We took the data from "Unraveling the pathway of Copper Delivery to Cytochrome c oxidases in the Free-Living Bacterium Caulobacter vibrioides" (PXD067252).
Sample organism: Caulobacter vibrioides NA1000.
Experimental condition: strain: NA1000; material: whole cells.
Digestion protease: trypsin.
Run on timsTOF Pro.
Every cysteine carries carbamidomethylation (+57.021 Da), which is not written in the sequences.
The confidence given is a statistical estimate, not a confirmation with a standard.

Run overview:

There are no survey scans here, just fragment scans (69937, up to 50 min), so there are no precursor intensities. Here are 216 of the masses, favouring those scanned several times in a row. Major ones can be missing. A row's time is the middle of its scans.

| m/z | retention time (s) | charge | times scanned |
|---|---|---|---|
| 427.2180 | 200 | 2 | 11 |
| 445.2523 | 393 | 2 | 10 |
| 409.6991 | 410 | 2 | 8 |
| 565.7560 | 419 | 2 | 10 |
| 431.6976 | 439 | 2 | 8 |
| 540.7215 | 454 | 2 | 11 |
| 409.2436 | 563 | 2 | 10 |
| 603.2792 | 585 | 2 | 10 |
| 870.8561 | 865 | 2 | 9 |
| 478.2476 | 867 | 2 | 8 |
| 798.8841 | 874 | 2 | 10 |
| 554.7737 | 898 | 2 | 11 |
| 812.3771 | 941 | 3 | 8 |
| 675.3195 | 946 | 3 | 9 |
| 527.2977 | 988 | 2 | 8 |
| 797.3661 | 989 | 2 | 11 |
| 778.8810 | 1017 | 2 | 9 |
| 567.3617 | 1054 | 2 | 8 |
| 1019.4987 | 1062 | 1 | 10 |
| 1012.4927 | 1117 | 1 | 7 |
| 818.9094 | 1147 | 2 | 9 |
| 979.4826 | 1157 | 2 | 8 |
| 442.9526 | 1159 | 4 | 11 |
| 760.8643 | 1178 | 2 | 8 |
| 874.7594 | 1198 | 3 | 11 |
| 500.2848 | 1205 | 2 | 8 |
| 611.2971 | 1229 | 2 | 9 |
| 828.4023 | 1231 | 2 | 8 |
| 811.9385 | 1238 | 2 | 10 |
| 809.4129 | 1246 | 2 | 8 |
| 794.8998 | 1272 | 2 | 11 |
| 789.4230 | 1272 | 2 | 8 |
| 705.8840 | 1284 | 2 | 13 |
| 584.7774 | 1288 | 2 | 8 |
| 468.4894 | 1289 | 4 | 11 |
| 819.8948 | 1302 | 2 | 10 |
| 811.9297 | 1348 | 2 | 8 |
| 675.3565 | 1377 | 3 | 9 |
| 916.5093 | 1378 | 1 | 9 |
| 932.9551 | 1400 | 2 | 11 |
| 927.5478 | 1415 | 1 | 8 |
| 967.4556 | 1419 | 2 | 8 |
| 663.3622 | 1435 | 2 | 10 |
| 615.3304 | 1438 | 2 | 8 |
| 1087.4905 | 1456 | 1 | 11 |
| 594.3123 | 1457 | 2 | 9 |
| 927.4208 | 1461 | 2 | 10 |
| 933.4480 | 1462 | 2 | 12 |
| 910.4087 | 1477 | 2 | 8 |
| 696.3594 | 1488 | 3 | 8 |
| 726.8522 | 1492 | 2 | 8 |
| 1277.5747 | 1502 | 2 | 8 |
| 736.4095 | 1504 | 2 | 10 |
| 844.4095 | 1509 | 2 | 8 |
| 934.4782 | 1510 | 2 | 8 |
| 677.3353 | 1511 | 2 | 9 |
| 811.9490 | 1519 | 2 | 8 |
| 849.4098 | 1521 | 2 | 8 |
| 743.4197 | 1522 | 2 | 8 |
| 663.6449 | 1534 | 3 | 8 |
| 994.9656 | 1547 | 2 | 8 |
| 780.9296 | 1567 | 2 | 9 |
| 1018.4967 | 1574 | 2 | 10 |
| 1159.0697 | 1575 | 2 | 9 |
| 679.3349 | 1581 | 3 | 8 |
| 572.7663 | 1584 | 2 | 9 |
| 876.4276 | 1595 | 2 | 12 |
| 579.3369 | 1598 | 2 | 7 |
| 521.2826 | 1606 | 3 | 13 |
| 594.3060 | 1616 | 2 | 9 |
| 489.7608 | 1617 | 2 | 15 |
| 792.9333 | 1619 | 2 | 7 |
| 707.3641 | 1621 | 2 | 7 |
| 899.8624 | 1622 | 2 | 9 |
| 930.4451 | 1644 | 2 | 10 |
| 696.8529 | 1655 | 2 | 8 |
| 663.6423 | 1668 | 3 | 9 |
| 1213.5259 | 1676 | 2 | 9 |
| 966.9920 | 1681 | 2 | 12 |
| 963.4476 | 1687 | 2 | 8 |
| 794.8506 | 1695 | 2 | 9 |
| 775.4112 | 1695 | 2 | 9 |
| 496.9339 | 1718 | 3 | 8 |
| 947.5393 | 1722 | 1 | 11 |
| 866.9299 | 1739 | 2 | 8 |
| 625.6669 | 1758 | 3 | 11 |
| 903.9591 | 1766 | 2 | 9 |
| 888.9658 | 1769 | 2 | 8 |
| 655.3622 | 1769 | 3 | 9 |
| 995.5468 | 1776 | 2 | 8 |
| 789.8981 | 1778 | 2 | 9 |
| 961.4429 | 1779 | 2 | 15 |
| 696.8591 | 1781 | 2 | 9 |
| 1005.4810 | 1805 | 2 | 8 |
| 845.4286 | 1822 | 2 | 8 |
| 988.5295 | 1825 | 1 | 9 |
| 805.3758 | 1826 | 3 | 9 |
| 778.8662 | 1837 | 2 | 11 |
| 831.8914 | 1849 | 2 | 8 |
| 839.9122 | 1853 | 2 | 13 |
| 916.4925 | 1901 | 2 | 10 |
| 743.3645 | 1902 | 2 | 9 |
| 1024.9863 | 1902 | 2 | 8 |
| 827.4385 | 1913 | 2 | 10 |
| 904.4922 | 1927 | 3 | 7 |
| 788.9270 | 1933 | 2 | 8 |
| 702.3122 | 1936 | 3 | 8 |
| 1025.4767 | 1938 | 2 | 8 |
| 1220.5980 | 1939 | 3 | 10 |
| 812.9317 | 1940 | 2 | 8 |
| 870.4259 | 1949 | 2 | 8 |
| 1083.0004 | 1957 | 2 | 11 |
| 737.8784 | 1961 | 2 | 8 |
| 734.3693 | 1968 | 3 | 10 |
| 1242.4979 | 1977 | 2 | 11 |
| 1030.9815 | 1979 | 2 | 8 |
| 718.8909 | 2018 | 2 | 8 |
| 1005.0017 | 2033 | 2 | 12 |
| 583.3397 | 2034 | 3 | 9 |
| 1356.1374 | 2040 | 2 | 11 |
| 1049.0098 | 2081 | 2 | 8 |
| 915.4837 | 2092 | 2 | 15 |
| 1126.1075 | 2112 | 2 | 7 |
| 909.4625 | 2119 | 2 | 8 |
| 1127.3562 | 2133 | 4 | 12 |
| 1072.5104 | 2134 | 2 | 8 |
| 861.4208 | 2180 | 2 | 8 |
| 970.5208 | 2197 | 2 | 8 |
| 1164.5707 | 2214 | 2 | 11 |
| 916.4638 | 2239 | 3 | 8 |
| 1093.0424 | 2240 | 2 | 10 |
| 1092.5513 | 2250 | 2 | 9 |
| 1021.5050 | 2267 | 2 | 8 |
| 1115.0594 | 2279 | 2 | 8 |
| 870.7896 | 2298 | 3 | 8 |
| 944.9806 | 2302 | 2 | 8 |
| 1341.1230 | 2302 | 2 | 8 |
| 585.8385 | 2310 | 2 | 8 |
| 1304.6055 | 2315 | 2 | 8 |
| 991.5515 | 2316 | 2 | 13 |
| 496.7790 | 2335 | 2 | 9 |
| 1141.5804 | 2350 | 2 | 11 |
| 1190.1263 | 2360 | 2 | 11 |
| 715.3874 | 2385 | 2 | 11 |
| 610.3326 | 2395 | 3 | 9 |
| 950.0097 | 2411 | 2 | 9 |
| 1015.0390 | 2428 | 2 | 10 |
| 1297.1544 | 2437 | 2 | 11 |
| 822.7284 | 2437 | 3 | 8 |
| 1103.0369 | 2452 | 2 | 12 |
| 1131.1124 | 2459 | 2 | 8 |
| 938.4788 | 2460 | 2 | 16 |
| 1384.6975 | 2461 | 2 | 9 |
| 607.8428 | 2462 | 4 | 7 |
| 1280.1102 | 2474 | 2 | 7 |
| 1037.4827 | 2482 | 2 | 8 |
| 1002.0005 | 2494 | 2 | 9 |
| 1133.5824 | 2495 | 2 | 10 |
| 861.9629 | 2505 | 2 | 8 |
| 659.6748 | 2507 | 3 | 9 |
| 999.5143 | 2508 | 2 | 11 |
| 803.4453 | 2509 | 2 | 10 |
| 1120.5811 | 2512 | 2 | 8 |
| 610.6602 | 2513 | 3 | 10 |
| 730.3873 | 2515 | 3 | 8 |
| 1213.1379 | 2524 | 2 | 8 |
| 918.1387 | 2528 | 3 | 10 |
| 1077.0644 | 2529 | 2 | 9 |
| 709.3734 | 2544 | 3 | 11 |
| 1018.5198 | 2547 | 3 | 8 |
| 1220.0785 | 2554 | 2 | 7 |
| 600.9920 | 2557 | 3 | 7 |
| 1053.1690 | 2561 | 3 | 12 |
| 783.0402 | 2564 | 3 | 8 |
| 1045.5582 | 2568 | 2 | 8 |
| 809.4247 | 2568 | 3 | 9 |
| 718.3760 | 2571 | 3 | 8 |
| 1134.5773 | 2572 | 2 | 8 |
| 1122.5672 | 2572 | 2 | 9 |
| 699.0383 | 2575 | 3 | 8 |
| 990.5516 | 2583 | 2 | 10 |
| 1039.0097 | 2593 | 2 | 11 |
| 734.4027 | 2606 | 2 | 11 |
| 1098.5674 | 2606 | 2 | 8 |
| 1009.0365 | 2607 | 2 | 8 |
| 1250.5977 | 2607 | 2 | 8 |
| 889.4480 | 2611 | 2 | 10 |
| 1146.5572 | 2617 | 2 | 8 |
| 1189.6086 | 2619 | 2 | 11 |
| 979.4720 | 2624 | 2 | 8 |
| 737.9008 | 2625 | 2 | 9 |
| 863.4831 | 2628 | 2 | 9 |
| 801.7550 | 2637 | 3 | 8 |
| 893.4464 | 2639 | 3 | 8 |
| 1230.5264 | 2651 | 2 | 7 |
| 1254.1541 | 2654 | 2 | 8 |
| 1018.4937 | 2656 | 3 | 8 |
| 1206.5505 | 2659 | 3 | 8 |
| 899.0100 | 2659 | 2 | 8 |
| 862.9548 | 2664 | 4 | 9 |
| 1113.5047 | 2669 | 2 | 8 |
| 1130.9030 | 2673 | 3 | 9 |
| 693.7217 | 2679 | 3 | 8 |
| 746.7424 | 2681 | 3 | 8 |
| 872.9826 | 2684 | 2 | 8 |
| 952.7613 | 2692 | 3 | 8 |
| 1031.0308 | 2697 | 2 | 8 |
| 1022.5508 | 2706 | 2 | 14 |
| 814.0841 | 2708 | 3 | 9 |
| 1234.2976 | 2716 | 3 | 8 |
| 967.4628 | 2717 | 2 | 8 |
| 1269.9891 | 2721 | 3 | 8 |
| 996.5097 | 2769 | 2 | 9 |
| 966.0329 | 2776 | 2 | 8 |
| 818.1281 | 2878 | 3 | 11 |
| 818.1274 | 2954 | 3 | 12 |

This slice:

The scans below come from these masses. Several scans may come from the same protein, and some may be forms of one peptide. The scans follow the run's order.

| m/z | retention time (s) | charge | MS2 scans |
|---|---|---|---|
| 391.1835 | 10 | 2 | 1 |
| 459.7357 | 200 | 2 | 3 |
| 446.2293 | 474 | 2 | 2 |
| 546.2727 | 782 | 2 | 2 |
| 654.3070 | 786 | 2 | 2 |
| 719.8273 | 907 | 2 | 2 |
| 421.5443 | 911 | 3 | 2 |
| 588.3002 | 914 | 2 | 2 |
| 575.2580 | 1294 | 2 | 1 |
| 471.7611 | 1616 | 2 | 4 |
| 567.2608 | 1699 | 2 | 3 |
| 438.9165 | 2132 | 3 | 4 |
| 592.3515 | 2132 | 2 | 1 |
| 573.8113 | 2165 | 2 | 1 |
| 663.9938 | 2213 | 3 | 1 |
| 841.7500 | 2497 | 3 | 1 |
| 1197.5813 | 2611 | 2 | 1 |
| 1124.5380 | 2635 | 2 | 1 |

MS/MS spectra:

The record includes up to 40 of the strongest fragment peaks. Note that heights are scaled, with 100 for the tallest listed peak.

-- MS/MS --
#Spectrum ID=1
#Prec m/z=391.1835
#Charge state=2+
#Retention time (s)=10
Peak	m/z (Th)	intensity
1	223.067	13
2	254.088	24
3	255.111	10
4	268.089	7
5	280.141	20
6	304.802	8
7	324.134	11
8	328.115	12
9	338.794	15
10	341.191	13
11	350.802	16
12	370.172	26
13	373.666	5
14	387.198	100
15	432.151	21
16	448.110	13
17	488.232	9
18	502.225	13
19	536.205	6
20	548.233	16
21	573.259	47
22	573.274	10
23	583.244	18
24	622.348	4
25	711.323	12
Peaks accounted for: y_3+ (387.20), y_5+ (573.26), y_3-NH3+ (370.17), b_3+ (280.14), y_4+ (502.23), int(DPD) (328.12)
Proposed peptides:
  AHADPDR | 95%
Source protein: Large ribosomal subunit assembly factor BipA (bipA, A0A0H3C6J8)

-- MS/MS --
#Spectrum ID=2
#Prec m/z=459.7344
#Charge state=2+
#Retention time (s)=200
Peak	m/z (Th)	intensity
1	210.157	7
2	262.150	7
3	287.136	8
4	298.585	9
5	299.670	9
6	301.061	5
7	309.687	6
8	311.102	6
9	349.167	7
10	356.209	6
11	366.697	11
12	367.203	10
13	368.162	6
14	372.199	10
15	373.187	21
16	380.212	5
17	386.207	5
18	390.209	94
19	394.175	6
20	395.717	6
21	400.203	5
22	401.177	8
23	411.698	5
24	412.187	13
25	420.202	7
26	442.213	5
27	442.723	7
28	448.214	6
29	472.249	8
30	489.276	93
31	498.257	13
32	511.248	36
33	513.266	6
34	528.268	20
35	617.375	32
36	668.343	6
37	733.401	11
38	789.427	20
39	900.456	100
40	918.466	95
Peaks accounted for: parent+ (918.47), y_3+ (390.21), y_4+ (489.28), b_5-H2O+ (511.25), y_5+ (617.38), y_3-NH3+ (373.19), y_7+ (789.43), b_4-H2O+ (412.19), y_6++ (366.70), y_3-H2O+ (372.20), y_4-NH3+ (472.25), y_2+ (262.15), y_7-H2O++ (386.21)
Proposed peptides:
  EGDKVQSR | 99%
Source protein: Large ribosomal subunit assembly factor BipA (bipA, A0A0H3C6J8)

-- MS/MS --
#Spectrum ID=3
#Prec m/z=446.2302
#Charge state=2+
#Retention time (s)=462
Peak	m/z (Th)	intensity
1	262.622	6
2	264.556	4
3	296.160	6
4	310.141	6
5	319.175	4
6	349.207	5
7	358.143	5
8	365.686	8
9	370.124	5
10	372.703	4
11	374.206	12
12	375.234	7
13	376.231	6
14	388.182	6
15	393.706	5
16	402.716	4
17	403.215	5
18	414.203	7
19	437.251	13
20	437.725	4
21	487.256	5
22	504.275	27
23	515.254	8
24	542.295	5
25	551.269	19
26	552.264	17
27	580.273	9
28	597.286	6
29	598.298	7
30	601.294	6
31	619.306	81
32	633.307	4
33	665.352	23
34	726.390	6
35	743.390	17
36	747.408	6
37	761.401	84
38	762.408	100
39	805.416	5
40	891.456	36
Peaks accounted for: y_5+ (619.31), parent+ (891.46), y_4+ (504.28), y_6++ (374.21), y_6-NH3++ (365.69), y_3+ (375.23), b_4+ (388.18), y_5-H2O+ (601.29), y_6+ (747.41), y_4-NH3+ (487.26), y_7-H2O++ (393.71), y_7++ (402.72), parent-NH3++ (437.73)
Proposed peptides:
  SGKDESIR | 99%
Source protein: Large ribosomal subunit assembly factor BipA (bipA, A0A0H3C6J8)

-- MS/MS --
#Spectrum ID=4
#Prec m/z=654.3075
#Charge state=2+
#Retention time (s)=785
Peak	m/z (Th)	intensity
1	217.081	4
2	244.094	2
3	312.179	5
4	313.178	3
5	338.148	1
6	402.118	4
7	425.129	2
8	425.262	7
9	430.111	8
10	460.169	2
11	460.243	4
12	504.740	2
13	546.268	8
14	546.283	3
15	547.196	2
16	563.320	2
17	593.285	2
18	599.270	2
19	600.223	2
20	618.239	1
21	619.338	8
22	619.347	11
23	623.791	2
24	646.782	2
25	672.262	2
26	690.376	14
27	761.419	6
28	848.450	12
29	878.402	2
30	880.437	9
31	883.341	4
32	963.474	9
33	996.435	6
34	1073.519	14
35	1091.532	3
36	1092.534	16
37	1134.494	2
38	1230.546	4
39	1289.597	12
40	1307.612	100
Peaks accounted for: parent+ (1307.61), y_6+ (690.38), y_10-H2O+ (1073.52), y_8+ (848.45), y_9+ (963.47), y_5+ (619.34), y_10++ (546.27), y_3+ (425.26), b_10+ (996.44), y_7+ (761.42), y_2+ (312.18), b_9+ (883.34), b_2+ (217.08), y_10+ (1091.53), b_6-H2O+ (600.22), b_5+ (547.20), b_4+ (460.17), b_6+ (618.24)
Proposed peptides:
  SEQDSAAGHLHR | 99%
Source protein: Membrane spanning protein (CCNA_00228, A0A0H3C4R7)

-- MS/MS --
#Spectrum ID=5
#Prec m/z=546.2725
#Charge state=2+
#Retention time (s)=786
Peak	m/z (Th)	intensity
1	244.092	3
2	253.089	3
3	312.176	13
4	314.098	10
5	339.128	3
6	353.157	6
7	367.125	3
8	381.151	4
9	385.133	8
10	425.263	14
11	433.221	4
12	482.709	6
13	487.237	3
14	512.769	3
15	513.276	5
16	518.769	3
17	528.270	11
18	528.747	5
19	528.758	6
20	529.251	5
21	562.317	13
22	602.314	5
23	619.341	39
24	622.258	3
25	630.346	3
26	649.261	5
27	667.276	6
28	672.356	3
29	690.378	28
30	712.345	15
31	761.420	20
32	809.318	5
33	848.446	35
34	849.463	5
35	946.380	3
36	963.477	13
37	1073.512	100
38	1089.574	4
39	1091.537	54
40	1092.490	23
Against scan 4, this peptide measures about 216.07 Da lighter. The peaks in common include that scan's y_2+, y_3+, y_5+, y_6+, y_7+, y_8+ and y_9+. Shifted by that mass: that scan's b_4+ to 244.09 (b_2+ here), b_9+ to 667.28 (b_7+ here).
Peaks accounted for: parent+ (1091.54), y_5+ (619.34), y_8+ (848.45), y_6+ (690.38), y_7+ (761.42), y_3+ (425.26), y_9+ (963.48), y_2+ (312.18), y_4+ (562.32), b_3-NH3+ (314.10), b_4-NH3+ (385.13), b_7+ (667.28), y_5-NH3+ (602.31), b_7-H2O+ (649.26), b_2+ (244.09)
Proposed peptides:
  QDSAAGHLHR | 99%
Source protein: Membrane spanning protein (CCNA_00228, A0A0H3C4R7)

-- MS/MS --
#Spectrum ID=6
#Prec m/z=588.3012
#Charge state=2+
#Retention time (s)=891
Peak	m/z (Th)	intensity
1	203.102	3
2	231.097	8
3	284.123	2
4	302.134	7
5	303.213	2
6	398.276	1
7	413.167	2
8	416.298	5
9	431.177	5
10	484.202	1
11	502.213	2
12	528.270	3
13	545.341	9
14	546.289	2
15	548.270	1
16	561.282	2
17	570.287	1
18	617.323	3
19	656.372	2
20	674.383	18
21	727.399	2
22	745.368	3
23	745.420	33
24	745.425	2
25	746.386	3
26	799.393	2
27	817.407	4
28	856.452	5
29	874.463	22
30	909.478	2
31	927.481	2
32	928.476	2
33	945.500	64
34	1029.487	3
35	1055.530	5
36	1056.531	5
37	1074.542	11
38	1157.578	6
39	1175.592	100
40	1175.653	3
Peaks accounted for: parent+ (1175.59), y_8+ (945.50), y_6+ (745.42), y_7+ (874.46), y_5+ (674.38), y_9+ (1074.54), y_4+ (545.34), b_2+ (231.10), b_3+ (302.13), y_9-H2O+ (1056.53), y_3+ (416.30), y_7-H2O+ (856.45), b_4+ (431.18), a_2+ (203.10), b_9+ (1029.49), y_8-NH3+ (928.48), y_8-H2O+ (927.48), b_5+ (502.21), y_2+ (303.21), b_3-H2O+ (284.12), y_5-H2O+ (656.37), b_4-H2O+ (413.17), b_5-H2O+ (484.20)
Proposed peptides:
  TEAEAEELRK | 99%
Source protein: Sec-independent protein translocase protein TatA (tatA, B8GX57)

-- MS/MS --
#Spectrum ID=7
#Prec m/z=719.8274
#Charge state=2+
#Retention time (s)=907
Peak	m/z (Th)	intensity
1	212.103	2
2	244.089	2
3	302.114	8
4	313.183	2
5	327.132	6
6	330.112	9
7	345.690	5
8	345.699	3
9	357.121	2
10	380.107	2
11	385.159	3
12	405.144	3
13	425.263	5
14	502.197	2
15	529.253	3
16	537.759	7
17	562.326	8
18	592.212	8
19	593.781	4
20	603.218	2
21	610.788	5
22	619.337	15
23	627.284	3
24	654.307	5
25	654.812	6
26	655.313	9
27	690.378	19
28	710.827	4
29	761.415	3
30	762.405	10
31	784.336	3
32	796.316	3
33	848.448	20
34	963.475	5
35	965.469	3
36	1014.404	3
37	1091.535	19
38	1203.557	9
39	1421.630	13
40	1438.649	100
Relative to scan 4, the neutral mass is about 131.04 Da heavier. Recurring here: scan 4's y_3+, y_5+, y_6+, y_7+, y_8+, y_9+ and y_10+. Shifted by that mass: that scan's b_9+ to 1014.40 (b_10+ here).
Peaks accounted for: parent+ (1438.65), y_8+ (848.45), y_10+ (1091.54), y_6+ (690.38), y_5+ (619.34), b_3-H2O+ (330.11), y_11-NH3+ (1203.56), y_12++ iso2 (655.31), y_4+ (562.33), y_10-NH3++ (537.76), y_12++ iso1 (654.81), y_9+ (963.48), y_3+ (425.26), y_6++ (345.69), y_11++ (610.79), y_12++ (654.31), parent-H2O++ (710.83), y_7+ (761.42), b_10+ (1014.40)
Proposed peptides:
  MSEQDSAAGHLHR | 99%
Source protein: Membrane spanning protein (CCNA_00228, A0A0H3C4R7)

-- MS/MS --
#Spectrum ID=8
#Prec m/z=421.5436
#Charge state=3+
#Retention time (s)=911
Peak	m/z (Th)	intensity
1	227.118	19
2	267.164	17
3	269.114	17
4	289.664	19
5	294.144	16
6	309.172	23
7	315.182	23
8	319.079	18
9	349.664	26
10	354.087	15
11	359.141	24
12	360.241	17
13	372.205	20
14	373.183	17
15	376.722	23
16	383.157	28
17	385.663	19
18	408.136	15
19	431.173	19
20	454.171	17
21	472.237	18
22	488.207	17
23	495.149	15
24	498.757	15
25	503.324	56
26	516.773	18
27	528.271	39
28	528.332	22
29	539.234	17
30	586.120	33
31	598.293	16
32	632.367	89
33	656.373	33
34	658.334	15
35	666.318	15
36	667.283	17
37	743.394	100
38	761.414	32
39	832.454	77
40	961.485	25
Compared with scan 6, this peptide measures about 87.02 Da heavier. The peaks in common include that scan's b_4+. Shifted by that mass: that scan's y_3+ to 503.32 (y_4+ here), y_4+ to 632.37 (y_5+ here), y_5+ to 761.41 (y_6+ here), y_6+ to 832.45 (y_7+ here), y_7+ to 961.49 (y_8+ here).
Peaks accounted for: y_6-H2O+ (743.39), y_5+ (632.37), y_7+ (832.45), y_4+ (503.32), int(EELR) (528.27), y_6+ (761.41), y_8+ (961.49), y_6-H2O++ (372.21), b_4+ (431.17), y_9++ (516.77), y_8-H2O++ (472.24)
Proposed peptides:
  TEAEAEELRKS | 99%
Source protein: Sec-independent protein translocase protein TatA (tatA, B8GX57)

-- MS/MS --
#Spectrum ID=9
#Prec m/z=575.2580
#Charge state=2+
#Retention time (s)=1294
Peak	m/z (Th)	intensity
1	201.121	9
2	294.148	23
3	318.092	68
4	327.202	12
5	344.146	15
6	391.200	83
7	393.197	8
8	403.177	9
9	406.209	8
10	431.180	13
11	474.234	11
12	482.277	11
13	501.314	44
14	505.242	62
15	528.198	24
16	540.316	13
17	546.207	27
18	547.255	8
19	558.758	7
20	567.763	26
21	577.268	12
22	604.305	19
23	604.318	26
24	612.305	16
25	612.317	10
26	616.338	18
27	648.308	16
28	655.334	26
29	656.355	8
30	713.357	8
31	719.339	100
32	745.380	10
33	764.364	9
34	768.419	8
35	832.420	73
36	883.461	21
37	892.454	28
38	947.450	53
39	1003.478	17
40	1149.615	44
Peaks accounted for: y_6+ (719.34), y_3+ (391.20), y_7+ (832.42), b_3+ (318.09), y_4+ (505.24), y_8+ (947.45), b_5+ (546.21), y_5+ (604.32), b_5-H2O+ (528.20), y_2+ (294.15), int(DDL) (344.15), b_4+ (431.18), y_5-CH4SO+ (540.32), y_3-CH4SO+ (327.20), y_8++ (474.23)
Proposed peptides:
  SDDLDVNPM(ox)K | 99%
Source protein: Large ribosomal subunit assembly factor BipA (bipA, A0A0H3C6J8)

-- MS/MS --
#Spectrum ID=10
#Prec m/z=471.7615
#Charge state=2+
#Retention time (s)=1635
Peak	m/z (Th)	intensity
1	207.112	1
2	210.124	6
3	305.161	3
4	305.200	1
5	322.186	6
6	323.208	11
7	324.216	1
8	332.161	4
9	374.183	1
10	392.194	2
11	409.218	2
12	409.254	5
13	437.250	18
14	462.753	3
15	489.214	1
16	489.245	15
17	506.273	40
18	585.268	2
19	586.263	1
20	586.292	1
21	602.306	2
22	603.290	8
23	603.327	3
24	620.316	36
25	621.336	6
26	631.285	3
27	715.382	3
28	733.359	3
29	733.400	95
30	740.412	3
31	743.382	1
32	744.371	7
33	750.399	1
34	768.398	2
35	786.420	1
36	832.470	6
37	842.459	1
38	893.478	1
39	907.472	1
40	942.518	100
Peaks accounted for: no ion series assigned
Proposed peptides: no confident match

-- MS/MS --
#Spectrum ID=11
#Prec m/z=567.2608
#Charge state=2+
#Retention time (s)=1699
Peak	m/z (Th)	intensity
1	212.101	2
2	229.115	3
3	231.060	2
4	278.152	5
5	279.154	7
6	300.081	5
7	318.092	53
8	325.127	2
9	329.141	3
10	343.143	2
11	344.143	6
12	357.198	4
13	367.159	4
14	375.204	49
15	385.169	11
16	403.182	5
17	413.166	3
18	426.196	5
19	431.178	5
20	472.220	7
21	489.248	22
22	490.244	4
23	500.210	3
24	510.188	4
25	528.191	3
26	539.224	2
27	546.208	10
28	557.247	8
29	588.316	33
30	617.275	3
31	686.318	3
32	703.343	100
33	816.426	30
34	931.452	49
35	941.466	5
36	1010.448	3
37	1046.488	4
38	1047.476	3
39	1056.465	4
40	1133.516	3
Compared with scan 9, the neutral mass is about 15.99 Da lighter. The peaks in common include that scan's b_3+, b_4+ and b_5+. Moved by the same mass: that scan's y_2+ to 278.15, y_3+ to 375.20, y_4+ to 489.25, y_5+ to 588.32, y_6+ to 703.34.
Peaks accounted for: y_6+ (703.34), b_3+ (318.09), y_3+ (375.20), y_8+ (931.45), y_5+ (588.32), y_7+ (816.43), y_4+ (489.25), b_5+ (546.21), y_4-NH3+ (472.22), int(DDL) (344.14), a_4+ (403.18), y_2+ (278.15), int(DVNP) (426.20), b_3-H2O+ (300.08), b_4+ (431.18), y_3-H2O+ (357.20), y_9+ (1046.49), y_6-NH3+ (686.32), b_4-H2O+ (413.17), b_5-H2O+ (528.19), parent+ (1133.52), int(DD) (231.06), int(NPM) (343.14), int(NP) (212.10)
Proposed peptides:
  SDDLDVNPMK | 99%
Source protein: Large ribosomal subunit assembly factor BipA (bipA, A0A0H3C6J8)

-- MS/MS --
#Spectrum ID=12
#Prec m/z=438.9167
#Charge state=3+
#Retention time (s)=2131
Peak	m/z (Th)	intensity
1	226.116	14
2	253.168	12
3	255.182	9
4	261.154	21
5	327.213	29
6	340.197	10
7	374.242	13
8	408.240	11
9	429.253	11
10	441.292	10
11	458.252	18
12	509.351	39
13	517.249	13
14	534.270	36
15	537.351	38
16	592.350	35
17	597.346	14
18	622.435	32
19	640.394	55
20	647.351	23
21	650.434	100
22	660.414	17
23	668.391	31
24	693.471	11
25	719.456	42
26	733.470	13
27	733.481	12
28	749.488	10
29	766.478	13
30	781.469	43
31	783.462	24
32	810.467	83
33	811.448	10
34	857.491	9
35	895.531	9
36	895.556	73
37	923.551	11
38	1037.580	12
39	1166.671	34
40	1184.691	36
Peaks accounted for: a_6+ (640.39), b_7+ (781.47), y_4+ (534.27), y_10++ (592.35), y_10-NH3+ (1166.67), b_6+ (668.39), int(GLR) (327.21), y_5+ (647.35), y_2+ (261.15), b_4+ (458.25), int(PILCI) (597.35), y_3+ (374.24), y_4-NH3+ (517.25), b_9-NH3+ (1037.58), y_7++ (429.25), y_7+ (857.49)
Proposed peptides:
  MGLRPILCINK | 99%
Source protein: Large ribosomal subunit assembly factor BipA (bipA, A0A0H3C6J8)

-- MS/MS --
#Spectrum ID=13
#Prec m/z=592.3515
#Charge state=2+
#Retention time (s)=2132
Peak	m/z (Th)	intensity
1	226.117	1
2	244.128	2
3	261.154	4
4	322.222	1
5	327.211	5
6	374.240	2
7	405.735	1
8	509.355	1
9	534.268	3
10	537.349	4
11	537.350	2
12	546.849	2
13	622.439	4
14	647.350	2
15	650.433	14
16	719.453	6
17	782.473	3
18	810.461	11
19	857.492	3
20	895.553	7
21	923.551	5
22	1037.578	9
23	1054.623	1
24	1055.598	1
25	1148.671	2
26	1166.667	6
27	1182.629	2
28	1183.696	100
Relative to scan 12, this peptide measures about 131.04 Da lighter. The peaks in common include that scan's y_2+, y_3+, y_4+, y_5+ and y_7+. Shifted by that mass: that scan's b_4+ to 327.21 (b_3+ here), b_6+ to 537.35 (b_5+ here), b_7+ to 650.43 (b_6+ here).
Peaks accounted for: parent+ (1183.70), b_6+ (650.43), b_7+ (810.46), b_9+ (1037.58), a_8+ (895.55), b_8+ (923.55), b_3+ (327.21), y_2+ (261.15), a_6+ (622.44), y_7+ (857.49), y_4+ (534.27), b_5+ (537.35), y_3+ (374.24), y_2-NH3+ (244.13), y_5+ (647.35), a_5+ (509.36), b_7++ (405.74)
Proposed peptides:
  GLRPILCINK | 99%
Source protein: Large ribosomal subunit assembly factor BipA (bipA, A0A0H3C6J8)

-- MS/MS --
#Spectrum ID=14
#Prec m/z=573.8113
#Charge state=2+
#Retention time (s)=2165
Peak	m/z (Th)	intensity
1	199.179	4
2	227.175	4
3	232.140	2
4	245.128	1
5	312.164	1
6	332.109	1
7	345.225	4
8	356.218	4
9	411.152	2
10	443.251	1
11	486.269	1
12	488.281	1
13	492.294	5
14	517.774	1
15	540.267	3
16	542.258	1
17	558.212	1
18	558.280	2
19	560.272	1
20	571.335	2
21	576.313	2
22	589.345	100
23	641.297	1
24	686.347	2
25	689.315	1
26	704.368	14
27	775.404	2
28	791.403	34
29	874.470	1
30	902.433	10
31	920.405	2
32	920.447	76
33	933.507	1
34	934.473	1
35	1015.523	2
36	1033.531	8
Peaks accounted for: y_5+ (589.35), y_8+ (920.45), y_7+ (791.40), y_6+ (704.37), y_8-H2O+ (902.43), y_9+ (1033.53), y_4+ (492.29), b_2+ (227.18), y_3+ (345.23), b_3+ (356.22), a_2+ (199.18), b_5-H2O+ (540.27), b_5+ (558.28), y_2+ (232.14), y_9-H2O+ (1015.52), b_4+ (443.25), int(PF) (245.13), int(ESD) (332.11)
Proposed peptides:
  LIESDPFLGR | 99%
Source protein: Large ribosomal subunit assembly factor BipA (bipA, A0A0H3C6J8)

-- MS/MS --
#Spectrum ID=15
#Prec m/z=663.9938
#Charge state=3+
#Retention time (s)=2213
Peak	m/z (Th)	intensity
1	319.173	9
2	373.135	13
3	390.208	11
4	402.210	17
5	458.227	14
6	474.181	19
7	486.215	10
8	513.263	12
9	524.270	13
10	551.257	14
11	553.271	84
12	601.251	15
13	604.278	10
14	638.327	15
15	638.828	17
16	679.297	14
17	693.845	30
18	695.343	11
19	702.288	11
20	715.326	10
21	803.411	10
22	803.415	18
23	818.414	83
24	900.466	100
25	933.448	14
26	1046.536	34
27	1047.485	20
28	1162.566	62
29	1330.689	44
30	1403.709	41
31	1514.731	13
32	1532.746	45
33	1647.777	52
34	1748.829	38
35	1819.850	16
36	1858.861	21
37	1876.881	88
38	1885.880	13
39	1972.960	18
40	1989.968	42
Peaks accounted for: y_8+ (900.47), y_17+ (1876.88), y_5+ (553.27), y_10+ (1162.57), y_14+ (1647.78), y_13+ (1532.75), parent+ (1989.97), y_12+ (1403.71), y_15+ (1748.83), y_12-NH3++ (693.85), y_17-H2O+ (1858.86), int(TDEQ) (474.18), y_7+ (803.42), y_7++ (402.21), y_11++ iso1 (638.83), y_16+ (1819.85), y_11++ (638.33), b_5+ (458.23), y_13-H2O+ (1514.73), int(DEQ) (373.14), y_9++ (524.27), y_4+ (390.21), b_7+ (715.33), int(DEQL) (486.22), y_3+ (319.17)
Proposed peptides:
  IGATDEQLDFPHIYASGR | 99%
Source protein: Large ribosomal subunit assembly factor BipA (bipA, A0A0H3C6J8)

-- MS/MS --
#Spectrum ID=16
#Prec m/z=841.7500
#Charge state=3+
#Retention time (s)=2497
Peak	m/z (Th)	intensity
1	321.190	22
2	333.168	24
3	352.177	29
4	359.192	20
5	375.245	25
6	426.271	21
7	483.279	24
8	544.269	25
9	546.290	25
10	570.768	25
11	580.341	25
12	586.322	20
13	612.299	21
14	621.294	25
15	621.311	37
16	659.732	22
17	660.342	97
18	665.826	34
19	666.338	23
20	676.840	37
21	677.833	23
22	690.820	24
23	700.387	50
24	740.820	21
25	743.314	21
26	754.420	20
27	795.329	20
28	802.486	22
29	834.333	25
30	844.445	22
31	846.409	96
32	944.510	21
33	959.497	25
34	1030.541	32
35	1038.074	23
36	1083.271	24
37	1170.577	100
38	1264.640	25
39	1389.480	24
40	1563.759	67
Peaks accounted for: b_12-H2O+ (1170.58), y_5+ (660.34), y_6+ (846.41), b_13-H2O++ (621.31), b_14++ (665.83), y_8+ (1030.54), y_10+ (1264.64), y_4+ (546.29), y_7+ (959.50), b_11++ (544.27)
Proposed peptides:
  KGVLVSN(deam)SDGETAAYALWNLEER | 70%
Source protein: Large ribosomal subunit assembly factor BipA (bipA, A0A0H3C6J8), if the peptide is right

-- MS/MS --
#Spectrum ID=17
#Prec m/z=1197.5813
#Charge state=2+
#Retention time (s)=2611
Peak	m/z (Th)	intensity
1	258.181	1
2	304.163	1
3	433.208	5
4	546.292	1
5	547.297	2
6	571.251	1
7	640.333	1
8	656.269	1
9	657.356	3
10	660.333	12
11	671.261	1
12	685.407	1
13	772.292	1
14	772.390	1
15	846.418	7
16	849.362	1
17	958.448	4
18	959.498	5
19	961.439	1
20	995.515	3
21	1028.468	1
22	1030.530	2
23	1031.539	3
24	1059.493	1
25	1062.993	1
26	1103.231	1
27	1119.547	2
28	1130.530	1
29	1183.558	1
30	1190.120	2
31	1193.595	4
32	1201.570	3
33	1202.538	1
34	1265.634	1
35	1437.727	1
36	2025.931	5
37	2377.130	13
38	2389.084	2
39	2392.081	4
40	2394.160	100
Peaks accounted for: parent+ (2394.16), y_5+ (660.33), y_6+ (846.42), y_7+ (959.50), y_18+ (2025.93), y_3+ (433.21), y_9+ (1193.60), b_10+ (958.45), b_7+ (657.36), b_13+ (1201.57), y_20++ (1119.55), y_8+ (1030.53), b_13-H2O+ (1183.56), b_8+ (772.39), b_12+ (1130.53), b_11+ (1059.49), y_19++ (1062.99), y_17-NH3++ (961.44), b_7-NH3+ (640.33), y_2+ (304.16), y_4+ (546.29)
Proposed peptides:
  GVLVSNSDGETAAYALWNLEER | 99%
Source protein: Large ribosomal subunit assembly factor BipA (bipA, A0A0H3C6J8)

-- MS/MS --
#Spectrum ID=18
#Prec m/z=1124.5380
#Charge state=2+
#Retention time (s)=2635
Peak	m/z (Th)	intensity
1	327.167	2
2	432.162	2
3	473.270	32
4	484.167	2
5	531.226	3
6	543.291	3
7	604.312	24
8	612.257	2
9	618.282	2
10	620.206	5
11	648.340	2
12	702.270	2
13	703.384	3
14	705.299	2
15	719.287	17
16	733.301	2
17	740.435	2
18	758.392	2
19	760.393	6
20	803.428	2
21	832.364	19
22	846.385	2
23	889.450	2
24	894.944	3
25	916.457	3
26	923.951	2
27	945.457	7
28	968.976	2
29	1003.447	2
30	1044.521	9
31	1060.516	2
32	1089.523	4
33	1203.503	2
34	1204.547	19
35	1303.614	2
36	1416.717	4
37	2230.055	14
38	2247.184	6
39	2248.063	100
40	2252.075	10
Peaks accounted for: parent+ (2248.06), y_4+ (473.27), y_5+ (604.31), b_8+ (832.36), y_11+ (1204.55), b_7+ (719.29), b_10+ (1044.52), b_9+ (945.46), y_7+ (760.39), b_6+ (620.21), y_13+ (1416.72), y_10+ (1089.52), y_6+ (703.38), y_16++ (894.94), int(PQT) (327.17), y_8+ (889.45), y_12+ (1303.61)
Proposed peptides:
  GMVDGCVLLVDAEEGVMPQTK | 99%
Source protein: Large ribosomal subunit assembly factor BipA (bipA, A0A0H3C6J8)

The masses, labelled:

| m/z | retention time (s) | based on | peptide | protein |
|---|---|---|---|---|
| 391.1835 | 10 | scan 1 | AHADPDR | bipA |
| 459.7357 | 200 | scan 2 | EGDKVQSR | bipA |
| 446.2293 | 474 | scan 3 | SGKDESIR | bipA |
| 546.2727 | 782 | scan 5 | QDSAAGHLHR | Membrane spanning protein (A0A0H3C4R7) |
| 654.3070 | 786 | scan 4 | SEQDSAAGHLHR | Membrane spanning protein (A0A0H3C4R7) |
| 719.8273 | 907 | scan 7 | MSEQDSAAGHLHR | Membrane spanning protein (A0A0H3C4R7) |
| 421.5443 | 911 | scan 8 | TEAEAEELRKS | tatA |
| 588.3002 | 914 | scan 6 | TEAEAEELRK | tatA |
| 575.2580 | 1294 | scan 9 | SDDLDVNPM(ox)K | bipA |
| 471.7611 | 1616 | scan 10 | no label | - |
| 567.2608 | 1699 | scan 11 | SDDLDVNPMK | bipA |
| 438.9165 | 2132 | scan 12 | MGLRPILCINK | bipA |
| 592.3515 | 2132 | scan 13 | GLRPILCINK | bipA |
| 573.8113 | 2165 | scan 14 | LIESDPFLGR | bipA |
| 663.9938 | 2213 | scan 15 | IGATDEQLDFPHIYASGR | bipA |
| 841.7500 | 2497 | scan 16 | KGVLVSN(deam)SDGETAAYALWNLEER (uncertain) | bipA, if the peptide is right |
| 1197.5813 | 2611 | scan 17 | GVLVSNSDGETAAYALWNLEER | bipA |
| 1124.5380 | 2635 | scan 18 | GMVDGCVLLVDAEEGVMPQTK | bipA |

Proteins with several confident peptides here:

- Scans 1, 2, 3, 9, 11, 12, 13, 14, 15, 17 and 18: 10 peptides of Large ribosomal subunit assembly factor BipA (bipA, A0A0H3C6J8). These scans cover residues 92-112, 121-131, 135-141, 153-170, 215-224, 328-335, 492-513, 536-545 and 555-562 of its 610 residues. Scan 16 may belong here too.
- Scans 4, 5 and 7: 3 peptides of Membrane spanning protein (CCNA_00228, A0A0H3C4R7). These scans cover residues 1-13 of its 204 residues.
- Scans 6 and 8: 2 peptides of Sec-independent protein translocase protein TatA (tatA, B8GX57). These scans cover residues 64-74 of its 74 residues.